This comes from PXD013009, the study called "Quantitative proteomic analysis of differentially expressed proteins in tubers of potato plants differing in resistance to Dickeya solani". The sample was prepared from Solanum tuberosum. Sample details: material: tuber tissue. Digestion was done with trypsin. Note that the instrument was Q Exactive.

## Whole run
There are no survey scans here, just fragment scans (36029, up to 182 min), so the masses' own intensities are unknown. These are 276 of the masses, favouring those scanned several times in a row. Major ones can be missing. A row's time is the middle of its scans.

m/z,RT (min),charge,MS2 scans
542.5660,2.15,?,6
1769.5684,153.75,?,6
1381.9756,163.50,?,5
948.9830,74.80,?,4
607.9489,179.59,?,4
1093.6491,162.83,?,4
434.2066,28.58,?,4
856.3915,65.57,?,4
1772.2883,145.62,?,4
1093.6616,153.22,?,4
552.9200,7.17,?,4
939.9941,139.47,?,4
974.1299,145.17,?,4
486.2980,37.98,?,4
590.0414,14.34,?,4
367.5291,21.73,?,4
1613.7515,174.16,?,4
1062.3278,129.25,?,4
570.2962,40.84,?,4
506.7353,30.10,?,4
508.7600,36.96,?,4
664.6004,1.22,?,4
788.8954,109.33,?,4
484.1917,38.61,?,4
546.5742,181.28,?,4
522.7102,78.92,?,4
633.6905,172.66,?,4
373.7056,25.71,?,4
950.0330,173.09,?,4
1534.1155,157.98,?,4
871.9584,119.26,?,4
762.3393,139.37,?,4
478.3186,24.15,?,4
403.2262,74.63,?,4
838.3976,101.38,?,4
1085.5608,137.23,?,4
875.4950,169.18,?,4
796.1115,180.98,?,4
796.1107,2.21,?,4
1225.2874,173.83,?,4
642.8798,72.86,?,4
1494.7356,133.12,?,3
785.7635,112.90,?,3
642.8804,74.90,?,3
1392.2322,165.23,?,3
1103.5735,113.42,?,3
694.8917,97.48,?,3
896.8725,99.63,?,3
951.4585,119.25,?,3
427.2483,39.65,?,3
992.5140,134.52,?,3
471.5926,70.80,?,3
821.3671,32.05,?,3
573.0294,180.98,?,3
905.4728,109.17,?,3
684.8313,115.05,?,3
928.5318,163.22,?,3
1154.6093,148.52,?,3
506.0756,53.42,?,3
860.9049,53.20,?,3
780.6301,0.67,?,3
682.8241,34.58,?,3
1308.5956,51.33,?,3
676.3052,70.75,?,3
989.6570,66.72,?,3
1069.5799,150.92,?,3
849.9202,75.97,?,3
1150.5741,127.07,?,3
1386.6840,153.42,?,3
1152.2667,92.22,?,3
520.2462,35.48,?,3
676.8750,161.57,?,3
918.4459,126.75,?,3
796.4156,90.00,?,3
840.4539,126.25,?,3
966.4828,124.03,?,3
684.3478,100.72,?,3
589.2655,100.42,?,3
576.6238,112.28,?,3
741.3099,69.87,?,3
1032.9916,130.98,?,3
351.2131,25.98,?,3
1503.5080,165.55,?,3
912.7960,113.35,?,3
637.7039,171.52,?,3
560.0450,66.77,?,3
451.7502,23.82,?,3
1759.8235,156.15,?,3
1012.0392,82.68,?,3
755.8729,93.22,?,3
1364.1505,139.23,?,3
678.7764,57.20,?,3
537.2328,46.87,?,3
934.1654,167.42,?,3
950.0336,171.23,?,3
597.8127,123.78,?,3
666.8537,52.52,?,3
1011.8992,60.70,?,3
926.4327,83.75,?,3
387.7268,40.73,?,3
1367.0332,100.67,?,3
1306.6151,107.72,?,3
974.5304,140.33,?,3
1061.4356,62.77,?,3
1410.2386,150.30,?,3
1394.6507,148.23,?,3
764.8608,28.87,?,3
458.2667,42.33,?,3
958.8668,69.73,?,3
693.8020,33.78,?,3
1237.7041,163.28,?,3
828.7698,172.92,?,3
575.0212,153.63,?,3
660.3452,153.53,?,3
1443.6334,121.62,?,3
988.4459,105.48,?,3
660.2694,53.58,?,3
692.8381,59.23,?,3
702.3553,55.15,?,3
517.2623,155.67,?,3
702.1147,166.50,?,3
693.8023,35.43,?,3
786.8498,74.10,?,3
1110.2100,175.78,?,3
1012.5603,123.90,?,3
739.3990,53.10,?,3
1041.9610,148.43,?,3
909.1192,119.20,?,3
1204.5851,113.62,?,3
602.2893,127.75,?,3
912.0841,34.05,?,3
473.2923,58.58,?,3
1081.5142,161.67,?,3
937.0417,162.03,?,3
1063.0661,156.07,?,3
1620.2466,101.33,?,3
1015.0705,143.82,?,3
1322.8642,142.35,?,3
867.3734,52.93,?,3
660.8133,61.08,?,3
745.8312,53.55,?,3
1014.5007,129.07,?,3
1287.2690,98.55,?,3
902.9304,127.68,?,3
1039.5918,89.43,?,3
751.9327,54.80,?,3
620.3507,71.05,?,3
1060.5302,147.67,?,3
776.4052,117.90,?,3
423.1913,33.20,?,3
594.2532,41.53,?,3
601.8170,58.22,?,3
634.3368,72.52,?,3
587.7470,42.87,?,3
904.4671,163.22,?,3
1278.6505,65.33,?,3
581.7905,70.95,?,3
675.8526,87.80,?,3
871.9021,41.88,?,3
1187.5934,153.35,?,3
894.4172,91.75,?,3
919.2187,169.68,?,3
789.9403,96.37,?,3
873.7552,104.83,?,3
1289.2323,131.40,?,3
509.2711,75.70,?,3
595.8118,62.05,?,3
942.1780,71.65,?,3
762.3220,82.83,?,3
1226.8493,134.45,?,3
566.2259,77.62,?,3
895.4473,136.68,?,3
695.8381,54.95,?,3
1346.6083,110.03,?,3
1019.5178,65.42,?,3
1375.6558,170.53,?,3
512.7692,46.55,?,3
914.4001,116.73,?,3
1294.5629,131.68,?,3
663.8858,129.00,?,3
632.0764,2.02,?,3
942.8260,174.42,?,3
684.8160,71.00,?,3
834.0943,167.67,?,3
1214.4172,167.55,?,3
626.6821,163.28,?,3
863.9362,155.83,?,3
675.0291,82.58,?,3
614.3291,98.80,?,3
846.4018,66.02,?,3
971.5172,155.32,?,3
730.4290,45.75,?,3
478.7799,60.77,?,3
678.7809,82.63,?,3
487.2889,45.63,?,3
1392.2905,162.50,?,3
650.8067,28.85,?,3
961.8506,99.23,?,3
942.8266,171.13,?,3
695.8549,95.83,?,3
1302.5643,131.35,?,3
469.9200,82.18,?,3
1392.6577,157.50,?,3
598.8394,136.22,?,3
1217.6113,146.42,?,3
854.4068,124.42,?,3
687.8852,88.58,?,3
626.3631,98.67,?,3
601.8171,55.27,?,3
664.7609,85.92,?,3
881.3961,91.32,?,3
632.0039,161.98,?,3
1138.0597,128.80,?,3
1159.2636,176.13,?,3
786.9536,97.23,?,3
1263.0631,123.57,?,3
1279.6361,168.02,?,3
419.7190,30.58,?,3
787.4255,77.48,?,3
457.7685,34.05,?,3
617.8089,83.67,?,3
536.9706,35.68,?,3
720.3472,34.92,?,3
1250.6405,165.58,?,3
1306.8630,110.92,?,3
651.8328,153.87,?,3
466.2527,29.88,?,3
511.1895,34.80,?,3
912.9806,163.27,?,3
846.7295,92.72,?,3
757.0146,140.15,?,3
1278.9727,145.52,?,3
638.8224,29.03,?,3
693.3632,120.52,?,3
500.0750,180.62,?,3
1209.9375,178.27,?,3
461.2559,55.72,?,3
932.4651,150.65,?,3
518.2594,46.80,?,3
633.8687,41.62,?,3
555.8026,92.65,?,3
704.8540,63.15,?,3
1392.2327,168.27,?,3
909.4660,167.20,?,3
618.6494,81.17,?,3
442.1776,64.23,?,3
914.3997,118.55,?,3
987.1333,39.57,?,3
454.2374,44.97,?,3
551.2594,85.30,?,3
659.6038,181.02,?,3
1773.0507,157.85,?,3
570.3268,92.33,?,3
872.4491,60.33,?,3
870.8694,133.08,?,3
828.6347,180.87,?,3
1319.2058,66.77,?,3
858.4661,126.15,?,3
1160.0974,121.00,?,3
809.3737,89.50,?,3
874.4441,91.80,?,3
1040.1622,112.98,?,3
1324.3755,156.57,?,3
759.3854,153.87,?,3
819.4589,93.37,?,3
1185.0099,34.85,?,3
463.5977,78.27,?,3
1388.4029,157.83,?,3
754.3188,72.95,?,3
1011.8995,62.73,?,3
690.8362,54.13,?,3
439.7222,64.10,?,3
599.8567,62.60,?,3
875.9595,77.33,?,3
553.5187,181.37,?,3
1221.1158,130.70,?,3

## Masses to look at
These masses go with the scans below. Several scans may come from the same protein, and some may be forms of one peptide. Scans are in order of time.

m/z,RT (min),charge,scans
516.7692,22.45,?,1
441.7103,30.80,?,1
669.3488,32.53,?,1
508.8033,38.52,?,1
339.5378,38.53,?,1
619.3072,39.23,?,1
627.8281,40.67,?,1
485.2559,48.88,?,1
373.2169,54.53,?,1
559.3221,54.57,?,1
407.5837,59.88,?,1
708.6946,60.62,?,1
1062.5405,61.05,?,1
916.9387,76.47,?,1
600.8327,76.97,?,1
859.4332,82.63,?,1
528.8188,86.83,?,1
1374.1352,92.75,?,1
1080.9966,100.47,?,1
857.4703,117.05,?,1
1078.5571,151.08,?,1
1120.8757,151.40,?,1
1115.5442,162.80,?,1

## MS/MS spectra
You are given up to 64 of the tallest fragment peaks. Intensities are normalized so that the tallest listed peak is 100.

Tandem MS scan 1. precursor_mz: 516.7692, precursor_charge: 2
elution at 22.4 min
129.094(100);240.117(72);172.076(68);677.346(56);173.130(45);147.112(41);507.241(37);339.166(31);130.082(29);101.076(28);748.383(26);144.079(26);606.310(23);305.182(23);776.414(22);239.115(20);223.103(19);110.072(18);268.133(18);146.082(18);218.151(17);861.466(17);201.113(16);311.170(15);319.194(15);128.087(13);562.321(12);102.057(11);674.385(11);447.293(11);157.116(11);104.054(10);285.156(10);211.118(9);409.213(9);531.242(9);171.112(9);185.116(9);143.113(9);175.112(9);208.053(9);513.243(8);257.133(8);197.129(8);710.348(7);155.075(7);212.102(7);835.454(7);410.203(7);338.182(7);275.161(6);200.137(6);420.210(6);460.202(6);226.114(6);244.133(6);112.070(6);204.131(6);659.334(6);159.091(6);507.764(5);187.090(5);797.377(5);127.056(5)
Fragment assignments: {"y1 +K": 147.11, "y2 +A": 218.15, "y3 +S": 305.18, "y4 +D": 420.21, "y5 +S": 507.24, "y6 +V": 606.31, "y7 +A": 677.35, "y8 +V": 776.41, "y7-H2O": 659.33, "b2-H2O": 239.12, "b3-H2O": 338.18, "b3-NH3": 339.17, "b4-NH3": 410.20, "b7-H2O": 710.35, "b8-H2O": 797.38, "parent-H2O(2+)": 507.76}
Leading candidate: QQVAVSDSAK
How sure: high, 99%
Protein: SHSP domain-containing protein (KY290_010385, A0ABQ7VZM2)

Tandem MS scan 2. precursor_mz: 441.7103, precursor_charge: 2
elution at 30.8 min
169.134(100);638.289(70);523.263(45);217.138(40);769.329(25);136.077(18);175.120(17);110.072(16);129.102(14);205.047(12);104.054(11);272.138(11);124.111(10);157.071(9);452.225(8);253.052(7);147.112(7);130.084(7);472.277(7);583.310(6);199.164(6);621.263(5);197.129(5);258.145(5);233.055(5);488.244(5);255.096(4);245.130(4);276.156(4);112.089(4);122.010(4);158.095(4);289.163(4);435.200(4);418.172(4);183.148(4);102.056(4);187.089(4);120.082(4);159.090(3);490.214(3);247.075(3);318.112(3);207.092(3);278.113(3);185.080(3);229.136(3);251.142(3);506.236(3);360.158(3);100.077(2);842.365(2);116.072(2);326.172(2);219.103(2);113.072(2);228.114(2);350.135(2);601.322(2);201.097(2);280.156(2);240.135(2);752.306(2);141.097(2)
Fragment assignments: {"y1 +R": 175.12, "y2 +N": 289.16, "y3 +Y": 452.23, "y4 +A": 523.26, "y5 +D": 638.29, "y6 +M": 769.33, "b2 +LM": 245.13, "b3 +D": 360.16, "y1-NH3": 158.10, "y2-NH3": 272.14, "y3-NH3": 435.20, "y4-NH3": 506.24, "y5-NH3": 621.26, "y6-NH3": 752.31, "a2": 217.14, "int MD": 247.08, "int YN": 278.11, "int MDA": 318.11, "int DAY": 350.14, "M immonium": 104.05, "Y immonium": 136.08}
Leading candidate: LMDAYNR
How sure: high, 99%
Protein: HMG box domain-containing protein (KY290_019592, A0ABQ7VHI5)

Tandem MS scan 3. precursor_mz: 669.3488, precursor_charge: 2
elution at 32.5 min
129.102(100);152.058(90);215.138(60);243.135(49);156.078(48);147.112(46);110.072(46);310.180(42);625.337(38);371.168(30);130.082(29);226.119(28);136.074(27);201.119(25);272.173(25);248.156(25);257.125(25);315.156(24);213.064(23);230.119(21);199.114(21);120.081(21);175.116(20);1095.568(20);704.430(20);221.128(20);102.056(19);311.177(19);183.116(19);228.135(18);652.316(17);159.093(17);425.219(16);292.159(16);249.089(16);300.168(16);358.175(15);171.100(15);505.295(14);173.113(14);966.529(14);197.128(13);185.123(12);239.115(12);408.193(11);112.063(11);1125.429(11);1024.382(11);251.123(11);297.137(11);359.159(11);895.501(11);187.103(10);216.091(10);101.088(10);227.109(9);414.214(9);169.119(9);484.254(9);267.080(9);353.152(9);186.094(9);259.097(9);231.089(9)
Fragment assignments: {"y1 +K": 147.11, "y2 +T": 248.16, "y4 +KE": 505.30, "y7 +NIY": 895.50, "y8 +A": 966.53, "y9 +E": 1095.57, "b2 +IE": 243.14, "y1-H2O": 129.10, "a2": 215.14, "E immonium": 102.06, "Y immonium": 136.07}
Leading candidate: IEEANIYKETK
How sure: high, 99%
Protein: Elongation factor P (KY290_023007, A0ABQ7V618)

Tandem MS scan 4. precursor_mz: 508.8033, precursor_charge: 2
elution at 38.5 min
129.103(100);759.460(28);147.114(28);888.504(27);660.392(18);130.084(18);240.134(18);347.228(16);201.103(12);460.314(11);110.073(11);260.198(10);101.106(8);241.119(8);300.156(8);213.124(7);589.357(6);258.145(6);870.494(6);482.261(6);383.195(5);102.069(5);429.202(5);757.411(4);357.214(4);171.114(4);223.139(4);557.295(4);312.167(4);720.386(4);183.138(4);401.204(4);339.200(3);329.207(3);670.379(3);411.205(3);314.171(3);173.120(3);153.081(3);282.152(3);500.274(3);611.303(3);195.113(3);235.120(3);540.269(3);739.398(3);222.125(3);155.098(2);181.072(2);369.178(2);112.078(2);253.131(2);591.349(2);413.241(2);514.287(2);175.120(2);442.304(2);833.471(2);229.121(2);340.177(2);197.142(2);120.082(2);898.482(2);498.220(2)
Fragment assignments: {"y1 +K": 147.11, "y2 +L": 260.20, "y3 +S": 347.23, "y4 +L": 460.31, "y5 +E": 589.36, "y6 +A": 660.39, "y7 +V": 759.46, "y8 +E": 888.50, "b2 +KE": 258.15, "b3 +V": 357.21, "b5 +AE": 557.30, "b6 +L": 670.38, "b7 +S": 757.41, "b8 +L": 870.49, "y1-H2O": 129.10, "y1-NH3": 130.08, "y4-H2O": 442.30, "b2-H2O": 240.13, "b2-NH3": 241.12, "b3-H2O": 339.20, "b5-NH3": 540.27, "b7-H2O": 739.40, "a1": 101.11, "int VA": 171.11, "int EVA": 300.16, "int AEL": 314.17, "int AELS": 401.20, "int VAEL": 413.24, "int EVAE": 429.20}
Leading candidate: KEVAELSLK
How sure: high, 99%
Protein: 14-3-3 domain-containing protein (KY290_032019, A0ABQ7UAY2)

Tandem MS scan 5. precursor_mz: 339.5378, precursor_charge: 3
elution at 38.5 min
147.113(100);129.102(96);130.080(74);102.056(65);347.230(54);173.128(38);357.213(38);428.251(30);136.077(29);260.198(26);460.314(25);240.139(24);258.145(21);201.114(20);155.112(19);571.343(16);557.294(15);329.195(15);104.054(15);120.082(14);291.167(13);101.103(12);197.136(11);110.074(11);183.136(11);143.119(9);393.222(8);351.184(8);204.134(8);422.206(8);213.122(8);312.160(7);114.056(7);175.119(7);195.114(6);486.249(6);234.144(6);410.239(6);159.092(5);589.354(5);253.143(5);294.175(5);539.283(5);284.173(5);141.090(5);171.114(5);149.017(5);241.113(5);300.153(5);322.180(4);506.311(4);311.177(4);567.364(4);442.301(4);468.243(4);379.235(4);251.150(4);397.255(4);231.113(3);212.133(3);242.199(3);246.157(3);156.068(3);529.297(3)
The same neutral mass as scan 4, at another charge and at about the same time. Recurring here: that scan's b2, b3, b5, y1, y2, y3, y4 and y5.
Fragment assignments: {"y1 +K": 147.11, "y2 +L": 260.20, "y3 +S": 347.23, "y4 +L": 460.31, "y5 +E": 589.35, "b2 +KE": 258.15, "b3 +V": 357.21, "b4 +A": 428.25, "b5 +E": 557.29, "y1-H2O": 129.10, "y4-H2O": 442.30, "y5-H2O": 571.34, "b4-H2O": 410.24, "b5-H2O": 539.28, "a5": 529.30, "E immonium": 102.06}
Leading candidate: KEVAELSLK
How sure: high, 99%
Protein: 14-3-3 domain-containing protein (KY290_032019, A0ABQ7UAY2)

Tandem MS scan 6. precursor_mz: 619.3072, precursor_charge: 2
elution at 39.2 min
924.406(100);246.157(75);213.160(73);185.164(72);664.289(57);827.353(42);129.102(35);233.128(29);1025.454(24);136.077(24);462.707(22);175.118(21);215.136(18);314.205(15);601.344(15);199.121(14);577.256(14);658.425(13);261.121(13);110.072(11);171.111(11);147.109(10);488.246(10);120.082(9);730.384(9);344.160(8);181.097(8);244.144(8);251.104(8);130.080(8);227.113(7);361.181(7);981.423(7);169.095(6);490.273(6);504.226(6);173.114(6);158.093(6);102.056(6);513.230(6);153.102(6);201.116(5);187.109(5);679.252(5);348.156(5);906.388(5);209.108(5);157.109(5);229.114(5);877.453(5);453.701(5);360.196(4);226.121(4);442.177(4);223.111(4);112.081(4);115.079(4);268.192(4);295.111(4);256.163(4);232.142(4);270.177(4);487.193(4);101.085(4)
Fragment assignments: {"y1 +R": 175.12, "y2 +A": 246.16, "y3 +D": 361.18, "y5 +SE": 577.26, "y6 +S": 664.29, "y7 +Y": 827.35, "y8 +P": 924.41, "y8(2+)": 462.71, "y9 +T": 1025.45, "y9(2+)": 513.23, "b2 +VL": 213.16, "b3 +T": 314.21, "y1-H2O": 157.11, "y1-NH3": 158.09, "y3-NH3": 344.16, "y8-H2O": 906.39, "y8-H2O(2+)": 453.70, "y9-H2O(2+)": 504.23, "b7-H2O": 730.38, "a2": 185.16, "int PY-CO": 233.13, "int YS": 251.10, "int PY": 261.12, "int PYS": 348.16, "int PYSSED": 679.25, "E immonium": 102.06, "Y immonium": 136.08}
Leading candidate: VLTPYSSEDAR
How sure: high, 99%
Protein: Pyruvate dehydrogenase E1 component subunit beta (LOC102588566, M1CK72)

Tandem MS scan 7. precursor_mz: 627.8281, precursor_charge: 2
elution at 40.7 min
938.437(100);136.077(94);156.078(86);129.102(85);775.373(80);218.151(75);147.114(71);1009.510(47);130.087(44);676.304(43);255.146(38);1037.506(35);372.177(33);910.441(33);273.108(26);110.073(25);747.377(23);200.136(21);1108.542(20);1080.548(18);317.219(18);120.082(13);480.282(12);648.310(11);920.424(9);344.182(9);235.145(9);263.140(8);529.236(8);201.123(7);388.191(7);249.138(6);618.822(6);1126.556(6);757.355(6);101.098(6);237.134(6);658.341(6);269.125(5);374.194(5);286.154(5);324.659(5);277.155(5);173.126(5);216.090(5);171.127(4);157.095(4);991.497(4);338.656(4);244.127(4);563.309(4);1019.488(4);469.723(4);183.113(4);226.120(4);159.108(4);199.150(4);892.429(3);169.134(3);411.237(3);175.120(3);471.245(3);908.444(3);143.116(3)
Fragment assignments: {"y1 +K": 147.11, "y2 +A": 218.15, "y3 +V": 317.22, "y4 +Y": 480.28, "y9(2+)": 563.31, "b2 +ER": 286.15, "b4 +EN": 529.24, "b5 +F": 676.30, "b5(2+)": 338.66, "b6 +V": 775.37, "b6(2+)": 388.19, "b7 +Y": 938.44, "b7(2+)": 469.72, "b8 +V": 1037.51, "b9 +A": 1108.54, "y1-H2O": 129.10, "y1-NH3": 130.09, "y2-NH3": 201.12, "b2-NH3": 269.13, "b7-H2O": 920.42, "b8-H2O": 1019.49, "a5": 648.31, "a6": 747.38, "a7": 910.44, "a8": 1009.51, "a9": 1080.55, "parent-H2O(2+)": 618.82, "int VY-CO": 235.15, "int VY": 263.14, "F immonium": 120.08, "Y immonium": 136.08}
Leading candidate: ERENFVYVAK
How sure: high, 99%
Protein: 14-3-3 domain-containing protein (KY290_032019, A0ABQ7UAY2)

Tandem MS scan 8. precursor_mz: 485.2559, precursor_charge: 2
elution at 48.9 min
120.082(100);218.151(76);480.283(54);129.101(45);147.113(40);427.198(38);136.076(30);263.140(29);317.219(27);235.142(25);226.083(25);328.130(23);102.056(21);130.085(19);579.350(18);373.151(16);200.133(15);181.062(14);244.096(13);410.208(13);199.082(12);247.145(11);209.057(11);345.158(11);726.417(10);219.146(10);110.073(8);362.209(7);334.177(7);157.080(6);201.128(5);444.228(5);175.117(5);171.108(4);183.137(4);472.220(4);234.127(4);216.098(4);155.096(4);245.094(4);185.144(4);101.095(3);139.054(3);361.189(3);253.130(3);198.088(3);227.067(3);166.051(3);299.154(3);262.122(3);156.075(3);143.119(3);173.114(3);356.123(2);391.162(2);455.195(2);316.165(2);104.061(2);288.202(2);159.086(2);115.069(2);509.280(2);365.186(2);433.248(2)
Relative to scan 7, the neutral mass is about 285.14 Da lighter. Shared peaks include scan 7's y1, y2, y3 and y4. Moved by the same mass: scan 7's b4 to 244.10 (b2 here), b5 to 391.16 (b3 here).
Fragment assignments: {"y1 +K": 147.11, "y2 +A": 218.15, "y3 +V": 317.22, "y4 +Y": 480.28, "y5 +V": 579.35, "y6 +F": 726.42, "b2 +EN": 244.10, "b3 +F": 391.16, "y1-H2O": 129.10, "y1-NH3": 130.09, "b2-H2O": 226.08, "b2-NH3": 227.07, "b3-H2O": 373.15, "b4-H2O": 472.22, "a1": 102.06, "a2": 216.10, "int VY-CO": 235.14, "int FV": 247.15, "int VY": 263.14, "int YVA": 334.18, "int NFV": 361.19, "int VYV": 362.21, "int FVY": 410.21, "int VYVA": 433.25, "int FVYV": 509.28, "F immonium": 120.08, "Y immonium": 136.08}
Leading candidate: ENFVYVAK
How sure: high, 99%
Protein: 14-3-3 domain-containing protein (KY290_032019, A0ABQ7UAY2)

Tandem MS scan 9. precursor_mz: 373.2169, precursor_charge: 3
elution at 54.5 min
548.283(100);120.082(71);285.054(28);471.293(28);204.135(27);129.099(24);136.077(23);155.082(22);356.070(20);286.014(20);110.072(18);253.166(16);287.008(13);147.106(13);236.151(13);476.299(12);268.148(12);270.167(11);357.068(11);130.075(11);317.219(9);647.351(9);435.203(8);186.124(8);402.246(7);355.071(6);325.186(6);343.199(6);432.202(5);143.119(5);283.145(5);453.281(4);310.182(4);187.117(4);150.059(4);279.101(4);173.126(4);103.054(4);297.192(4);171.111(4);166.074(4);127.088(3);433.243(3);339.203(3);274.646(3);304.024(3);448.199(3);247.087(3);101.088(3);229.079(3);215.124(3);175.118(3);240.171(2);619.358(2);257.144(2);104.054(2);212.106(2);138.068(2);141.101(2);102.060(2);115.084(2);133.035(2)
Fragment assignments: {"y2 +GK": 204.14, "y3 +L": 317.22, "y5 +PG": 471.29, "y5(2+)": 236.15, "y7(2+) +DV": 343.20, "b4": 548.28, "b4(2+)": 274.65, "b5 +V": 647.35, "y2-H2O": 186.12, "b2-NH3": 253.17, "b2-NH3(2+)": 127.09, "a5": 619.36, "int PGLG": 325.19, "int RYD": 435.20, "Y immonium": 136.08}
Leading candidate: IRYDVPGLGK
How sure: high, 99%
Protein: SHSP domain-containing protein (KY290_010385, A0ABQ7VZM2)

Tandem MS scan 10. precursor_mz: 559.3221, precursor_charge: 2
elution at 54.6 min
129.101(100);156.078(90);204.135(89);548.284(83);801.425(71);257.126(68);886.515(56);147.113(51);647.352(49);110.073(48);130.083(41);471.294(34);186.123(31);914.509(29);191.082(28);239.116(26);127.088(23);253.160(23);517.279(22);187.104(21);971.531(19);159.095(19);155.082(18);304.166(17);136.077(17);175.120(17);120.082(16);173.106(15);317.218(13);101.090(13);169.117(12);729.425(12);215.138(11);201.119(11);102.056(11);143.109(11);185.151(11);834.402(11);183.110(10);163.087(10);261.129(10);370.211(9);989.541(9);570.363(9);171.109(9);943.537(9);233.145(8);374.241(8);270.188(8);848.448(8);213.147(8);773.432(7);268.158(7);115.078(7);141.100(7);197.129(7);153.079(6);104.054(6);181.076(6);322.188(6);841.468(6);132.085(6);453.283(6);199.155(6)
Same neutral mass as scan 9, in a different charge state and at about the same time. Recurring here: scan 9's b4, b5, y2, y3 and y5.
Fragment assignments: {"y1 +K": 147.11, "y2 +G": 204.14, "y3 +L": 317.22, "y4 +G": 374.24, "y5 +P": 471.29, "y6 +V": 570.36, "y8 +YD": 848.45, "b4": 548.28, "b5 +V": 647.35, "b7 +PG": 801.43, "b8 +L": 914.51, "b9 +G": 971.53, "y1-H2O": 129.10, "y2-H2O": 186.12, "a7": 773.43, "a8": 886.52, "a9": 943.54, "Y immonium": 136.08}
Leading candidate: IRYDVPGLGK
How sure: high, 99%
Protein: SHSP domain-containing protein (KY290_010385, A0ABQ7VZM2)

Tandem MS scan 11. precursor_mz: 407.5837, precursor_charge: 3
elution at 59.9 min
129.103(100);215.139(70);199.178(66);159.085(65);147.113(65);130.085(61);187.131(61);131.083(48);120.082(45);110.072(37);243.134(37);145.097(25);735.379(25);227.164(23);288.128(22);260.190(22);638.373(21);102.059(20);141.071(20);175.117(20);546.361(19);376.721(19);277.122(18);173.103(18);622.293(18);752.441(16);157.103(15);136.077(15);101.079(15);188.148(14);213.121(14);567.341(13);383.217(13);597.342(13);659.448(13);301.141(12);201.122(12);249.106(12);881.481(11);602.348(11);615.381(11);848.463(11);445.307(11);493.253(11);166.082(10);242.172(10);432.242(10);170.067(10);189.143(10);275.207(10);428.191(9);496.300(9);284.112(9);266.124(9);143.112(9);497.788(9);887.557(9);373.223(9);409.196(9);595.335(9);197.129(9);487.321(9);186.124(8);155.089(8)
Fragment assignments: {"y1 +K": 147.11, "y4 +NIL": 487.32, "y5 +Q": 615.38, "y6 +H": 752.44, "y6(2+)": 376.72, "y7 +E": 881.48, "y8(2+) +L": 497.79, "b7": 848.46, "y1-H2O": 129.10, "y1-NH3": 130.09, "y7-H2O(2+)": 432.24, "a2": 199.18, "int HQNI": 493.25, "H immonium": 110.07}
Leading candidate: ILLEHQNILK
How sure: high, 99%
Protein: Peptidase M20 dimerisation domain-containing protein (KY290_019268, A0ABQ7VJJ9)

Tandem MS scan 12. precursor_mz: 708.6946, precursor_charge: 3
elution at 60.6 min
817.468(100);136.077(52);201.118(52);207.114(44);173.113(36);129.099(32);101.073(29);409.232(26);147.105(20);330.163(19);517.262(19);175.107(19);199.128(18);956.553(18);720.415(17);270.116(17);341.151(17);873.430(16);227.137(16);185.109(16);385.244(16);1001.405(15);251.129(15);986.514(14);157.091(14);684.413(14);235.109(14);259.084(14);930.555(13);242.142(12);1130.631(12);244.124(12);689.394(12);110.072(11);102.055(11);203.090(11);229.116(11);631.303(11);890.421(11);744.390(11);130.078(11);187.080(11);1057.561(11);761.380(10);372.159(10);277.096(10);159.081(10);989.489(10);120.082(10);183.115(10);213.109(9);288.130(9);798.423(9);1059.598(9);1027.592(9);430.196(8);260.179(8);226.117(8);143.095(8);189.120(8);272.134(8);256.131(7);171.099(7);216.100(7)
Fragment assignments: {"y6": 720.42, "y7 +P": 817.47, "y7(2+)": 409.23, "y8 +L": 930.56, "y9 +E": 1059.60, "y10 +A": 1130.63, "b2 +AY": 235.11, "a2": 207.11, "E immonium": 102.06, "H immonium": 110.07, "Y immonium": 136.08}
Leading candidate: AYQSATTAAEAELPPTHPIR
How sure: fairly high, 90%
Protein: 14-3-3 domain-containing protein (KY290_032019, A0ABQ7UAY2)
Likely also present: DATAALEINPDSAK (2+, m/z 708.35): b5 430.20, y5 517.26, y6 631.30, y7 744.39, y8 873.43, y9 986.51

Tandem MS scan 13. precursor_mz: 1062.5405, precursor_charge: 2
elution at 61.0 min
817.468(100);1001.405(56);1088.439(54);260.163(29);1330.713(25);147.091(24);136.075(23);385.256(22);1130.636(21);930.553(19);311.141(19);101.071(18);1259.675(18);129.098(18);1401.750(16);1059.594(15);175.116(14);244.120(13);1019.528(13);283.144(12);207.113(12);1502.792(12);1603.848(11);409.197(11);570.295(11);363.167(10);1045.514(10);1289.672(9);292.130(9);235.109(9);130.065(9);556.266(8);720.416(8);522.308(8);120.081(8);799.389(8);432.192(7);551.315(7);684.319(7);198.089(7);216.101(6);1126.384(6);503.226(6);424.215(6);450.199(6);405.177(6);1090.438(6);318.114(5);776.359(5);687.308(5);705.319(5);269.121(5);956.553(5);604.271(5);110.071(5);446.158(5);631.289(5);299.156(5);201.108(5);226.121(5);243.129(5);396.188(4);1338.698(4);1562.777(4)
The same neutral mass as scan 12, in a different charge state and at about the same time. The peaks in common include that scan's b2, y6, y7, y8, y9 and y10.
Fragment assignments: {"y3 +PIR": 385.26, "y6 +PTH": 720.42, "y7 +P": 817.47, "y8 +L": 930.55, "y9 +E": 1059.59, "y10 +A": 1130.64, "y11 +E": 1259.68, "y12 +A": 1330.71, "y13 +A": 1401.75, "y14 +T": 1502.79, "y15 +T": 1603.85, "b2 +AY": 235.11, "b3 +Q": 363.17, "b4 +S": 450.20, "b4-H2O": 432.19, "b5-H2O": 503.23, "b6-H2O": 604.27, "b7-H2O": 705.32, "b8-H2O": 776.36, "a2": 207.11, "int YQ": 292.13, "Q immonium": 101.07, "H immonium": 110.07, "Y immonium": 136.08}
Leading candidate: AYQSATTAAEAELPPTHPIR
How sure: high, 99%
Protein: 14-3-3 domain-containing protein (KY290_032019, A0ABQ7UAY2)

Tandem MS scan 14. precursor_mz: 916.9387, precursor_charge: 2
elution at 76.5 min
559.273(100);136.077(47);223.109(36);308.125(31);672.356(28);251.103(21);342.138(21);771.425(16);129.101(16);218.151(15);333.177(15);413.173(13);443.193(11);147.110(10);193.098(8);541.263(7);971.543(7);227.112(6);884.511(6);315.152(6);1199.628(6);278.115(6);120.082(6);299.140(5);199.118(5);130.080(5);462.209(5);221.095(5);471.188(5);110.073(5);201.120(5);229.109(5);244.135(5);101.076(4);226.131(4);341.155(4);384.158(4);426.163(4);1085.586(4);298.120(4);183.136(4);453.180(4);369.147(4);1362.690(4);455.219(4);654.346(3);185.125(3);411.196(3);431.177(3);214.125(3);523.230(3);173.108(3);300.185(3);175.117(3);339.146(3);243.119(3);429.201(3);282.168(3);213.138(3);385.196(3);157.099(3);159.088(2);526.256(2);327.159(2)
Fragment assignments: {"y2 +AK": 218.15, "y3 +D": 333.18, "y5 +PE": 559.27, "y6 +L": 672.36, "y7 +V": 771.43, "y8 +I": 884.51, "y9 +S": 971.54, "y10 +N": 1085.59, "y11 +N": 1199.63, "y12 +Y": 1362.69, "b2 +SY": 251.10, "b3 +G": 308.13, "b4 +Y": 471.19, "y1-H2O": 129.10, "y5-H2O": 541.26, "y6-H2O": 654.35, "b4-H2O": 453.18, "a2": 223.11, "a4": 443.19, "int YN": 278.12, "int YGY": 384.16, "Y immonium": 136.08}
Leading candidate: SYGYYNNSIVLPEDAK
How sure: high, 99%
Protein: SHSP domain-containing protein (KY290_010385, A0ABQ7VZM2)

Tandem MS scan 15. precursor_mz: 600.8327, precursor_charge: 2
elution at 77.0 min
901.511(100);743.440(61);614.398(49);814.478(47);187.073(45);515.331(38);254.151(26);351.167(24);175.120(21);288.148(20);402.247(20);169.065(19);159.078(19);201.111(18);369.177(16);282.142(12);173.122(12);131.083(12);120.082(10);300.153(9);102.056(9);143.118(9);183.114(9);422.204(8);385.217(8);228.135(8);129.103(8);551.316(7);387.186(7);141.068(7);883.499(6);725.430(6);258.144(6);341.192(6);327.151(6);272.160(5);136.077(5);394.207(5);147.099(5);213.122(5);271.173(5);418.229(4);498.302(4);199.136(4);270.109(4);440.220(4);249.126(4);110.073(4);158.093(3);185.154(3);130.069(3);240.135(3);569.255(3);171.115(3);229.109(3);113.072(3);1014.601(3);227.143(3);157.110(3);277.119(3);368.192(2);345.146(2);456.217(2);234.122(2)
Fragment assignments: {"y1 +R": 175.12, "y3 +NL": 402.25, "y4 +I": 515.33, "y5 +V": 614.40, "y6 +E": 743.44, "y7 +A": 814.48, "y8 +S": 901.51, "y9 +I": 1014.60, "b2 +EG": 187.07, "b3 +I": 300.15, "b4 +S": 387.19, "y1-H2O": 157.11, "y1-NH3": 158.09, "y2-NH3": 271.17, "y3-NH3": 385.22, "y4-NH3": 498.30, "y6-H2O": 725.43, "y8-H2O": 883.50, "b3-H2O": 282.14, "b4-H2O": 369.18, "b5-H2O": 440.22, "b6-H2O": 569.26, "a1": 102.06, "a2": 159.08, "a3": 272.16, "int IN": 228.14, "int GIS-H2O": 240.14, "int GIS": 258.14}
Leading candidate: EGISAEVINLR
How sure: high, 99%
Protein: Pyruvate dehydrogenase E1 component subunit beta (LOC102588566, M1CK72)

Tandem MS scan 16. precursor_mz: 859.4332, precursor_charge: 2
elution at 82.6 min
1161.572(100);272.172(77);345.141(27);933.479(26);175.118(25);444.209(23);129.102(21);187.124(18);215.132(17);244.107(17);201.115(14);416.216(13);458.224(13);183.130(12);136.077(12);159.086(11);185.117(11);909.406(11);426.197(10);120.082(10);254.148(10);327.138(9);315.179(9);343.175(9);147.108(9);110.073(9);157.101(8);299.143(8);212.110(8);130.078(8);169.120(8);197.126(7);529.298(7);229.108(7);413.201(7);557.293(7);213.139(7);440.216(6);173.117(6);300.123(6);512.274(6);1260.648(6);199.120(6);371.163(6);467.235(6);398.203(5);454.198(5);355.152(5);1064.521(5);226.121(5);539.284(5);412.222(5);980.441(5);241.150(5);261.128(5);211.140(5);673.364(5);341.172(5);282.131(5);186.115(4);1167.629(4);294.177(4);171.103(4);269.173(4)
Fragment assignments: {"y1 +R": 175.12, "y6": 673.36, "y8 +PY": 933.48, "y9 +M": 1064.52, "y10 +P": 1161.57, "y11 +V": 1260.65, "b5": 458.22, "b6 +V": 557.29, "b2-H2O": 197.13, "b3-H2O": 254.15, "b5-H2O": 440.22, "b6-H2O": 539.28, "a6": 529.30, "int TGAD": 345.14, "Y immonium": 136.08}
Leading candidate: ITGADVPMPYAANLER
How sure: fairly high, 90%
Protein: Pyruvate dehydrogenase E1 component subunit beta (LOC102588566, M1CK72)

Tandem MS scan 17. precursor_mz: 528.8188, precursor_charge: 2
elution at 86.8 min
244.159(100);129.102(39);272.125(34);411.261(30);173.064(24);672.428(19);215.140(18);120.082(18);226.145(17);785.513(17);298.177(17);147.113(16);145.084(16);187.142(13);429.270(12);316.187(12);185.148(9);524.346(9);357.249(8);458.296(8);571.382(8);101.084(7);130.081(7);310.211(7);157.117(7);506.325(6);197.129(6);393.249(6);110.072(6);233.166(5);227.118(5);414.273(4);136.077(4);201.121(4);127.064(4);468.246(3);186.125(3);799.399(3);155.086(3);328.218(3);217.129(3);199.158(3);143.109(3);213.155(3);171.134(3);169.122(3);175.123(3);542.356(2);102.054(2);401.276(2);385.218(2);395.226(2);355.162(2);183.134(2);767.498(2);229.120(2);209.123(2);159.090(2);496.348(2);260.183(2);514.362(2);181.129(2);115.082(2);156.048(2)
Fragment assignments: {"y1 +K": 147.11, "y3 +IP": 357.25, "y4 +T": 458.30, "y5 +I": 571.38, "y6 +T": 672.43, "y7 +L": 785.51, "b3 +DGV": 272.13, "y1-H2O": 129.10, "y7-H2O": 767.50, "b5-H2O": 468.25}
Leading candidate: DGVLTITIPK
How sure: high, 99%
Protein: SHSP domain-containing protein (KY290_010385, A0ABQ7VZM2)

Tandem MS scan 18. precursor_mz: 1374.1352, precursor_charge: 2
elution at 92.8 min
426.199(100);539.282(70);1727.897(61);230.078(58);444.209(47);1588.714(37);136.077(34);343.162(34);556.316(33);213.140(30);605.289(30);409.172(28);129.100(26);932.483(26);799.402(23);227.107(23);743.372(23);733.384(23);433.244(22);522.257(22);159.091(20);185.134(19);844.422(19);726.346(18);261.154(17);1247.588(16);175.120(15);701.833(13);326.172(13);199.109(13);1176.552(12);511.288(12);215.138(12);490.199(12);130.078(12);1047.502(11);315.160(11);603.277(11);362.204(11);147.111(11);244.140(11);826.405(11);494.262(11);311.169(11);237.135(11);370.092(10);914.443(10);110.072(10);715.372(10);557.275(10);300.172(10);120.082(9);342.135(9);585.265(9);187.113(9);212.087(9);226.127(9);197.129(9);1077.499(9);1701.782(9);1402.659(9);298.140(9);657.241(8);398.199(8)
Fragment assignments: {"y1 +K": 147.11, "y2 +N": 261.15, "y3 +T": 362.20, "y4 +A": 433.24, "y6 +GD": 605.29, "y7 +K": 733.38, "y9 +AQ": 932.48, "y10 +D": 1047.50, "y11 +E": 1176.55, "y12 +A": 1247.59, "y15 +PED": 1588.71, "y16 +L": 1701.78, "b2 +DN": 230.08, "b3 +L": 343.16, "b4 +T": 444.21, "b6 +LW": 743.37, "b7 +T": 844.42, "y7-H2O": 715.37, "b4-H2O": 426.20, "b5-H2O": 539.28, "b6-NH3": 726.35, "b7-H2O": 826.41, "int LT-H2O": 197.13, "int LT": 215.14, "int LW": 300.17, "int DLP": 326.17, "int PEDAED": 657.24, "W immonium": 159.09}
Leading candidate: DNLTLWTSDLPEDAEDAQKGDATNK
How sure: high, 99%
Protein: 14-3-3 domain-containing protein (KY290_032019, A0ABQ7UAY2)

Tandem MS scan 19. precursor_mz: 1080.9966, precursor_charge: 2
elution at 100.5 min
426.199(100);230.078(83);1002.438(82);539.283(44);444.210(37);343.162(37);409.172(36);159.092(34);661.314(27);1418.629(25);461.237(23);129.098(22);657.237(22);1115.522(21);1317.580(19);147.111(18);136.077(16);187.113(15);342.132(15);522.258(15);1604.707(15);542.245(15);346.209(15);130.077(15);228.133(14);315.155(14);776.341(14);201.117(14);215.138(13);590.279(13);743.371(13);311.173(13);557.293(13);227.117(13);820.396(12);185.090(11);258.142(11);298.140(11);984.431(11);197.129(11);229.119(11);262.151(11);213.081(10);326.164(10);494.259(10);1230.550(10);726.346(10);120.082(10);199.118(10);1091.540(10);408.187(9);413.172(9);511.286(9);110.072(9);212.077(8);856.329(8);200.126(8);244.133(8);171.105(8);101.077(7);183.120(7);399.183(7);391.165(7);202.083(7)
Against scan 18, this peptide measures about 586.28 Da lighter. Shared peaks include that scan's b2, b3, b4, b6 and y1. Moved by the same mass: that scan's y9 to 346.21 (y3 here), y10 to 461.24 (y4 here), y11 to 590.28 (y5 here), y12 to 661.31 (y6 here), y15 to 1002.44 (y9 here).
Fragment assignments: {"y1 +K": 147.11, "y3 +AQ": 346.21, "y4 +D": 461.24, "y5 +E": 590.28, "y6 +A": 661.31, "y7 +D": 776.34, "y9 +PE": 1002.44, "y10 +L": 1115.52, "y11 +D": 1230.55, "y12 +S": 1317.58, "y13 +T": 1418.63, "y14 +W": 1604.71, "b2 +DN": 230.08, "b3 +L": 343.16, "b4 +T": 444.21, "b5 +L": 557.29, "b6 +W": 743.37, "y2-NH3": 258.14, "y9-H2O": 984.43, "b4-H2O": 426.20, "b5-H2O": 539.28, "b6-NH3": 726.35, "a2": 202.08, "int LT-H2O": 197.13, "int LT": 215.14, "int NL": 228.13, "int DL": 229.12, "int PED": 342.13, "int PEDAED": 657.24, "W immonium": 159.09}
Leading candidate: DNLTLWTSDLPEDAEDAQK
How sure: high, 99%
Protein: 14-3-3 domain-containing protein (KY290_032019, A0ABQ7UAY2)

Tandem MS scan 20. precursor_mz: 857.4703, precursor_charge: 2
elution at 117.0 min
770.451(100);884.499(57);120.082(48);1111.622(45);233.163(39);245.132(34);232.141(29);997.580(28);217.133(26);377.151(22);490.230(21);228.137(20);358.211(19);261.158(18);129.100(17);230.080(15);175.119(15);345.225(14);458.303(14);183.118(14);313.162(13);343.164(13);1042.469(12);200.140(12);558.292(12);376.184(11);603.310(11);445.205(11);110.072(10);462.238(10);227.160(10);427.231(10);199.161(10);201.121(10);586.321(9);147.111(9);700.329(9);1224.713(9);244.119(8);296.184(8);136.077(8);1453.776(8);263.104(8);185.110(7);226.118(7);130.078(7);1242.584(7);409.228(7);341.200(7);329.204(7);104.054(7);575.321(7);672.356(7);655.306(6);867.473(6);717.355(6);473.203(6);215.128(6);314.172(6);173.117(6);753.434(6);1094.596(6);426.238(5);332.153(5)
Fragment assignments: {"y1 +R": 175.12, "y2 +G": 232.14, "y3 +L": 345.23, "y4 +L": 458.30, "y7 +PSQ": 770.45, "y8 +N": 884.50, "y9 +L": 997.58, "y10 +N": 1111.62, "y11 +L": 1224.71, "y13 +DN": 1453.78, "b2 +IF": 261.16, "b3 +D": 376.18, "b4 +N": 490.23, "b5 +L": 603.31, "b6 +N": 717.36, "y7-NH3": 753.43, "y8-NH3": 867.47, "y10-NH3": 1094.60, "b4-NH3": 473.20, "b6-NH3": 700.33, "a2": 233.16, "a4": 462.24, "a5": 575.32, "int FD": 263.10, "int DNL": 343.16, "int PSQL": 426.24, "F immonium": 120.08}
Leading candidate: IFDNLNLNPSQLLGR
How sure: high, 99%
Protein: SHSP domain-containing protein (KY290_010385, A0ABQ7VZM2)

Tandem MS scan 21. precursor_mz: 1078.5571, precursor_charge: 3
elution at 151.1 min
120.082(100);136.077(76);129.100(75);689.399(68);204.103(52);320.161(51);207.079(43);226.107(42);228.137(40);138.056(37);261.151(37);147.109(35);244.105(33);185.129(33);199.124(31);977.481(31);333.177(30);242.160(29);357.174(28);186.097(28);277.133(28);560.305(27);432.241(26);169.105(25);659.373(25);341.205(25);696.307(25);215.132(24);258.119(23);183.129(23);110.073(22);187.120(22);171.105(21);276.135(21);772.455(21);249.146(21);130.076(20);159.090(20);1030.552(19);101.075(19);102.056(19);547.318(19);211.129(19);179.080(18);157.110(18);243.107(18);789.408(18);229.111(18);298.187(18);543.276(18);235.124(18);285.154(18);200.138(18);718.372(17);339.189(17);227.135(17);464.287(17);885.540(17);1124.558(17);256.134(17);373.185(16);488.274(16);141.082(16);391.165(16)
Fragment assignments: {"y2 +NK": 261.15, "y6": 718.37, "y7 +A": 789.41, "y9 +LQ": 1030.55, "b6": 696.31, "b9 +PAL": 977.48, "b10 +F": 1124.56, "E immonium": 102.06, "H immonium": 110.07, "F immonium": 120.08}
Leading candidate: NEPHFAPALFENLPTGLGNALLQATENINK
How sure: fairly high, 90%
Protein: SHSP domain-containing protein (KY290_010385, A0ABQ7VZM2)

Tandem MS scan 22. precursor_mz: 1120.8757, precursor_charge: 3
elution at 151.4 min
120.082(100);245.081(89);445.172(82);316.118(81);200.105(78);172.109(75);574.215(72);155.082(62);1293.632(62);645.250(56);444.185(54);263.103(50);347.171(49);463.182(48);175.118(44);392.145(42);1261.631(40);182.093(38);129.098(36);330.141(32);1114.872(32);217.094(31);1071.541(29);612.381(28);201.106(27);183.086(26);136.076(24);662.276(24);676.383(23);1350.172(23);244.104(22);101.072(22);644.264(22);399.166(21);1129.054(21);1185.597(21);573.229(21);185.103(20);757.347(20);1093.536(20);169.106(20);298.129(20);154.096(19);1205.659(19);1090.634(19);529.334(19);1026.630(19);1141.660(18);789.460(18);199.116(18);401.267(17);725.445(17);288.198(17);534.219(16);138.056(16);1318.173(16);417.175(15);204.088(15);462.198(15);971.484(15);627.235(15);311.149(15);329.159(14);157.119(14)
Fragment assignments: {"y1 +R": 175.12, "y2 +L": 288.20, "y5 +M[Oxidation]QL": 676.38, "y6 +I": 789.46, "y9 +STL": 1090.63, "y10 +D": 1205.66, "y16(2+)": 971.48, "y18(2+) +SL": 1071.54, "y19(2+) +D": 1129.05, "y20(2+) +L": 1185.60, "y22(2+) +SE": 1293.63, "y23(2+) +I": 1350.17, "b2 +QA": 200.11, "b3 +F": 347.17, "b4 +D": 462.20, "b6 +EA": 662.28, "y5-CH4SO": 612.38, "y9-CH4SO": 1026.63, "y10-CH4SO": 1141.66, "y22-CH4SO(2+)": 1261.63, "y23-CH4SO(2+)": 1318.17, "b2-H2O": 182.09, "b3-H2O": 329.16, "b3-NH3": 330.14, "b4-H2O": 444.19, "b4-NH3": 445.17, "b5-H2O": 573.23, "b5-NH3": 574.22, "b6-H2O": 644.26, "b6-NH3": 645.25, "b7-H2O": 757.35, "a1": 101.07, "a2": 172.11, "parent-H2O(3+)": 1114.87, "int FD": 263.10, "int FDE": 392.15, "int AFDE": 463.18, "F immonium": 120.08, "Y immonium": 136.08}
Leading candidate: QAFDEAISELDSLNEDSYKDSTLIM[Oxidation]QLLR
How sure: high, 99%
Protein: 14-3-3 domain-containing protein (KY290_032019, A0ABQ7UAY2)

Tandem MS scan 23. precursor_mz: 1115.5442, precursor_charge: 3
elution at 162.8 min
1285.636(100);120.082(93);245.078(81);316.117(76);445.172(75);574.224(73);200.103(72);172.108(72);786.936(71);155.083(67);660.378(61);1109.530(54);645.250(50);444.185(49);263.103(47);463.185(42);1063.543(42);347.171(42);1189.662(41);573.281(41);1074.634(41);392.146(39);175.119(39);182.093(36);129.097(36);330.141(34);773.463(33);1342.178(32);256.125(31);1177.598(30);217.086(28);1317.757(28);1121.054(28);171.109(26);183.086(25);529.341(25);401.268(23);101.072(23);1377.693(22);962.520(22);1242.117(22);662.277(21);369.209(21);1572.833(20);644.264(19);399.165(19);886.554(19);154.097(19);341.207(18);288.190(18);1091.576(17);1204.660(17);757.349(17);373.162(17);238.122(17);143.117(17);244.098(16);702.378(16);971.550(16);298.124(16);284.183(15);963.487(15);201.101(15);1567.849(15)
Compared with scan 22, this peptide measures about 15.99 Da lighter. Recurring here: that scan's b2, b3, b6 and y1. Moved by the same mass, divided by the ion's charge: that scan's y6 to 773.46, y9 to 1074.63, y10 to 1189.66, y16(2+) to 963.49, y18(2+) to 1063.54.
Fragment assignments: {"y1 +R": 175.12, "y4 +QLL": 529.34, "y6 +IM": 773.46, "y7 +L": 886.55, "y9 +ST": 1074.63, "y10 +D": 1189.66, "y11 +K": 1317.76, "y13 +SY": 1567.85, "y16(2+) +NED": 963.49, "y18(2+) +SL": 1063.54, "y19(2+) +D": 1121.05, "y20(2+) +L": 1177.60, "y21(2+) +E": 1242.12, "y22(2+) +S": 1285.64, "y23(2+) +I": 1342.18, "y24(2+) +A": 1377.69, "b2 +QA": 200.10, "b3 +F": 347.17, "b6 +DEA": 662.28, "b2-H2O": 182.09, "b4-H2O": 444.19, "b4-NH3": 445.17, "b6-H2O": 644.26, "b6-NH3": 645.25, "b7-H2O": 757.35, "a1": 101.07, "a2": 172.11, "int DE": 245.08, "int FD": 263.10, "int FDE": 392.15, "int AFDE": 463.19, "F immonium": 120.08}
Leading candidate: QAFDEAISELDSLNEDSYKDSTLIMQLLR
How sure: high, 99%
Protein: 14-3-3 domain-containing protein (KY290_032019, A0ABQ7UAY2)

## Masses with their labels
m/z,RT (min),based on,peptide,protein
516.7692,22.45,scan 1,QQVAVSDSAK,SHSP domain-containing protein (A0ABQ7VZM2)
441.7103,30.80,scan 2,LMDAYNR,HMG box domain-containing protein (A0ABQ7VHI5)
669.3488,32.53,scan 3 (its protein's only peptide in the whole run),IEEANIYKETK,Elongation factor P (A0ABQ7V618) (rests on one peptide)
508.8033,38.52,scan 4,KEVAELSLK,14-3-3 domain-containing protein (A0ABQ7UAY2)
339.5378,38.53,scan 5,KEVAELSLK,14-3-3 domain-containing protein (A0ABQ7UAY2)
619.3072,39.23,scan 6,VLTPYSSEDAR,Pyruvate dehydrogenase E1 component subunit beta (M1CK72)
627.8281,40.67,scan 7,ERENFVYVAK,14-3-3 domain-containing protein (A0ABQ7UAY2)
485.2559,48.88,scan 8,ENFVYVAK,14-3-3 domain-containing protein (A0ABQ7UAY2)
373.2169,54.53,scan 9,IRYDVPGLGK,SHSP domain-containing protein (A0ABQ7VZM2)
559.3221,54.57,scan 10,IRYDVPGLGK,SHSP domain-containing protein (A0ABQ7VZM2)
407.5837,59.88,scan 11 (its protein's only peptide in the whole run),ILLEHQNILK,Peptidase M20 dimerisation domain-containing protein (A0ABQ7VJJ9) (rests on one peptide)
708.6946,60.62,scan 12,AYQSATTAAEAELPPTHPIR,14-3-3 domain-containing protein (A0ABQ7UAY2)
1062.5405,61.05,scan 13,AYQSATTAAEAELPPTHPIR,14-3-3 domain-containing protein (A0ABQ7UAY2)
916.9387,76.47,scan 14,SYGYYNNSIVLPEDAK,SHSP domain-containing protein (A0ABQ7VZM2)
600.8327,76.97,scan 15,EGISAEVINLR,Pyruvate dehydrogenase E1 component subunit beta (M1CK72)
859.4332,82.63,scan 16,ITGADVPMPYAANLER,Pyruvate dehydrogenase E1 component subunit beta (M1CK72)
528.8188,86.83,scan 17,DGVLTITIPK,SHSP domain-containing protein (A0ABQ7VZM2)
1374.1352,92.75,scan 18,DNLTLWTSDLPEDAEDAQKGDATNK,14-3-3 domain-containing protein (A0ABQ7UAY2)
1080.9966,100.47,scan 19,DNLTLWTSDLPEDAEDAQK,14-3-3 domain-containing protein (A0ABQ7UAY2)
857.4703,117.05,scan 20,IFDNLNLNPSQLLGR,SHSP domain-containing protein (A0ABQ7VZM2)
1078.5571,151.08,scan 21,NEPHFAPALFENLPTGLGNALLQATENINK,SHSP domain-containing protein (A0ABQ7VZM2)
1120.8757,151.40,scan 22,QAFDEAISELDSLNEDSYKDSTLIM[Oxidation]QLLR,14-3-3 domain-containing protein (A0ABQ7UAY2)
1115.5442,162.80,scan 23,QAFDEAISELDSLNEDSYKDSTLIMQLLR,14-3-3 domain-containing protein (A0ABQ7UAY2)

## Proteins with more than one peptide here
- Scans 1, 9, 10, 14, 17, 20 and 21: 6 peptides of SHSP domain-containing protein (KY290_010385, A0ABQ7VZM2). These scans cover residues 55-64, 82-126, 136-145, 181-196 and 206-215 of its 229 residues.
- Scans 4, 5, 7, 8, 12, 13, 18, 19, 22 and 23: 7 peptides of 14-3-3 domain-containing protein (KY290_032019, A0ABQ7UAY2). These scans cover residues 6-15, 145-173 and 200-253 of its 268 residues.
- Scans 6, 15 and 16: 3 peptides of Pyruvate dehydrogenase E1 component subunit beta (LOC102588566, M1CK72). These scans cover residues 172-182, 257-267 and 347-362 of its 384 residues.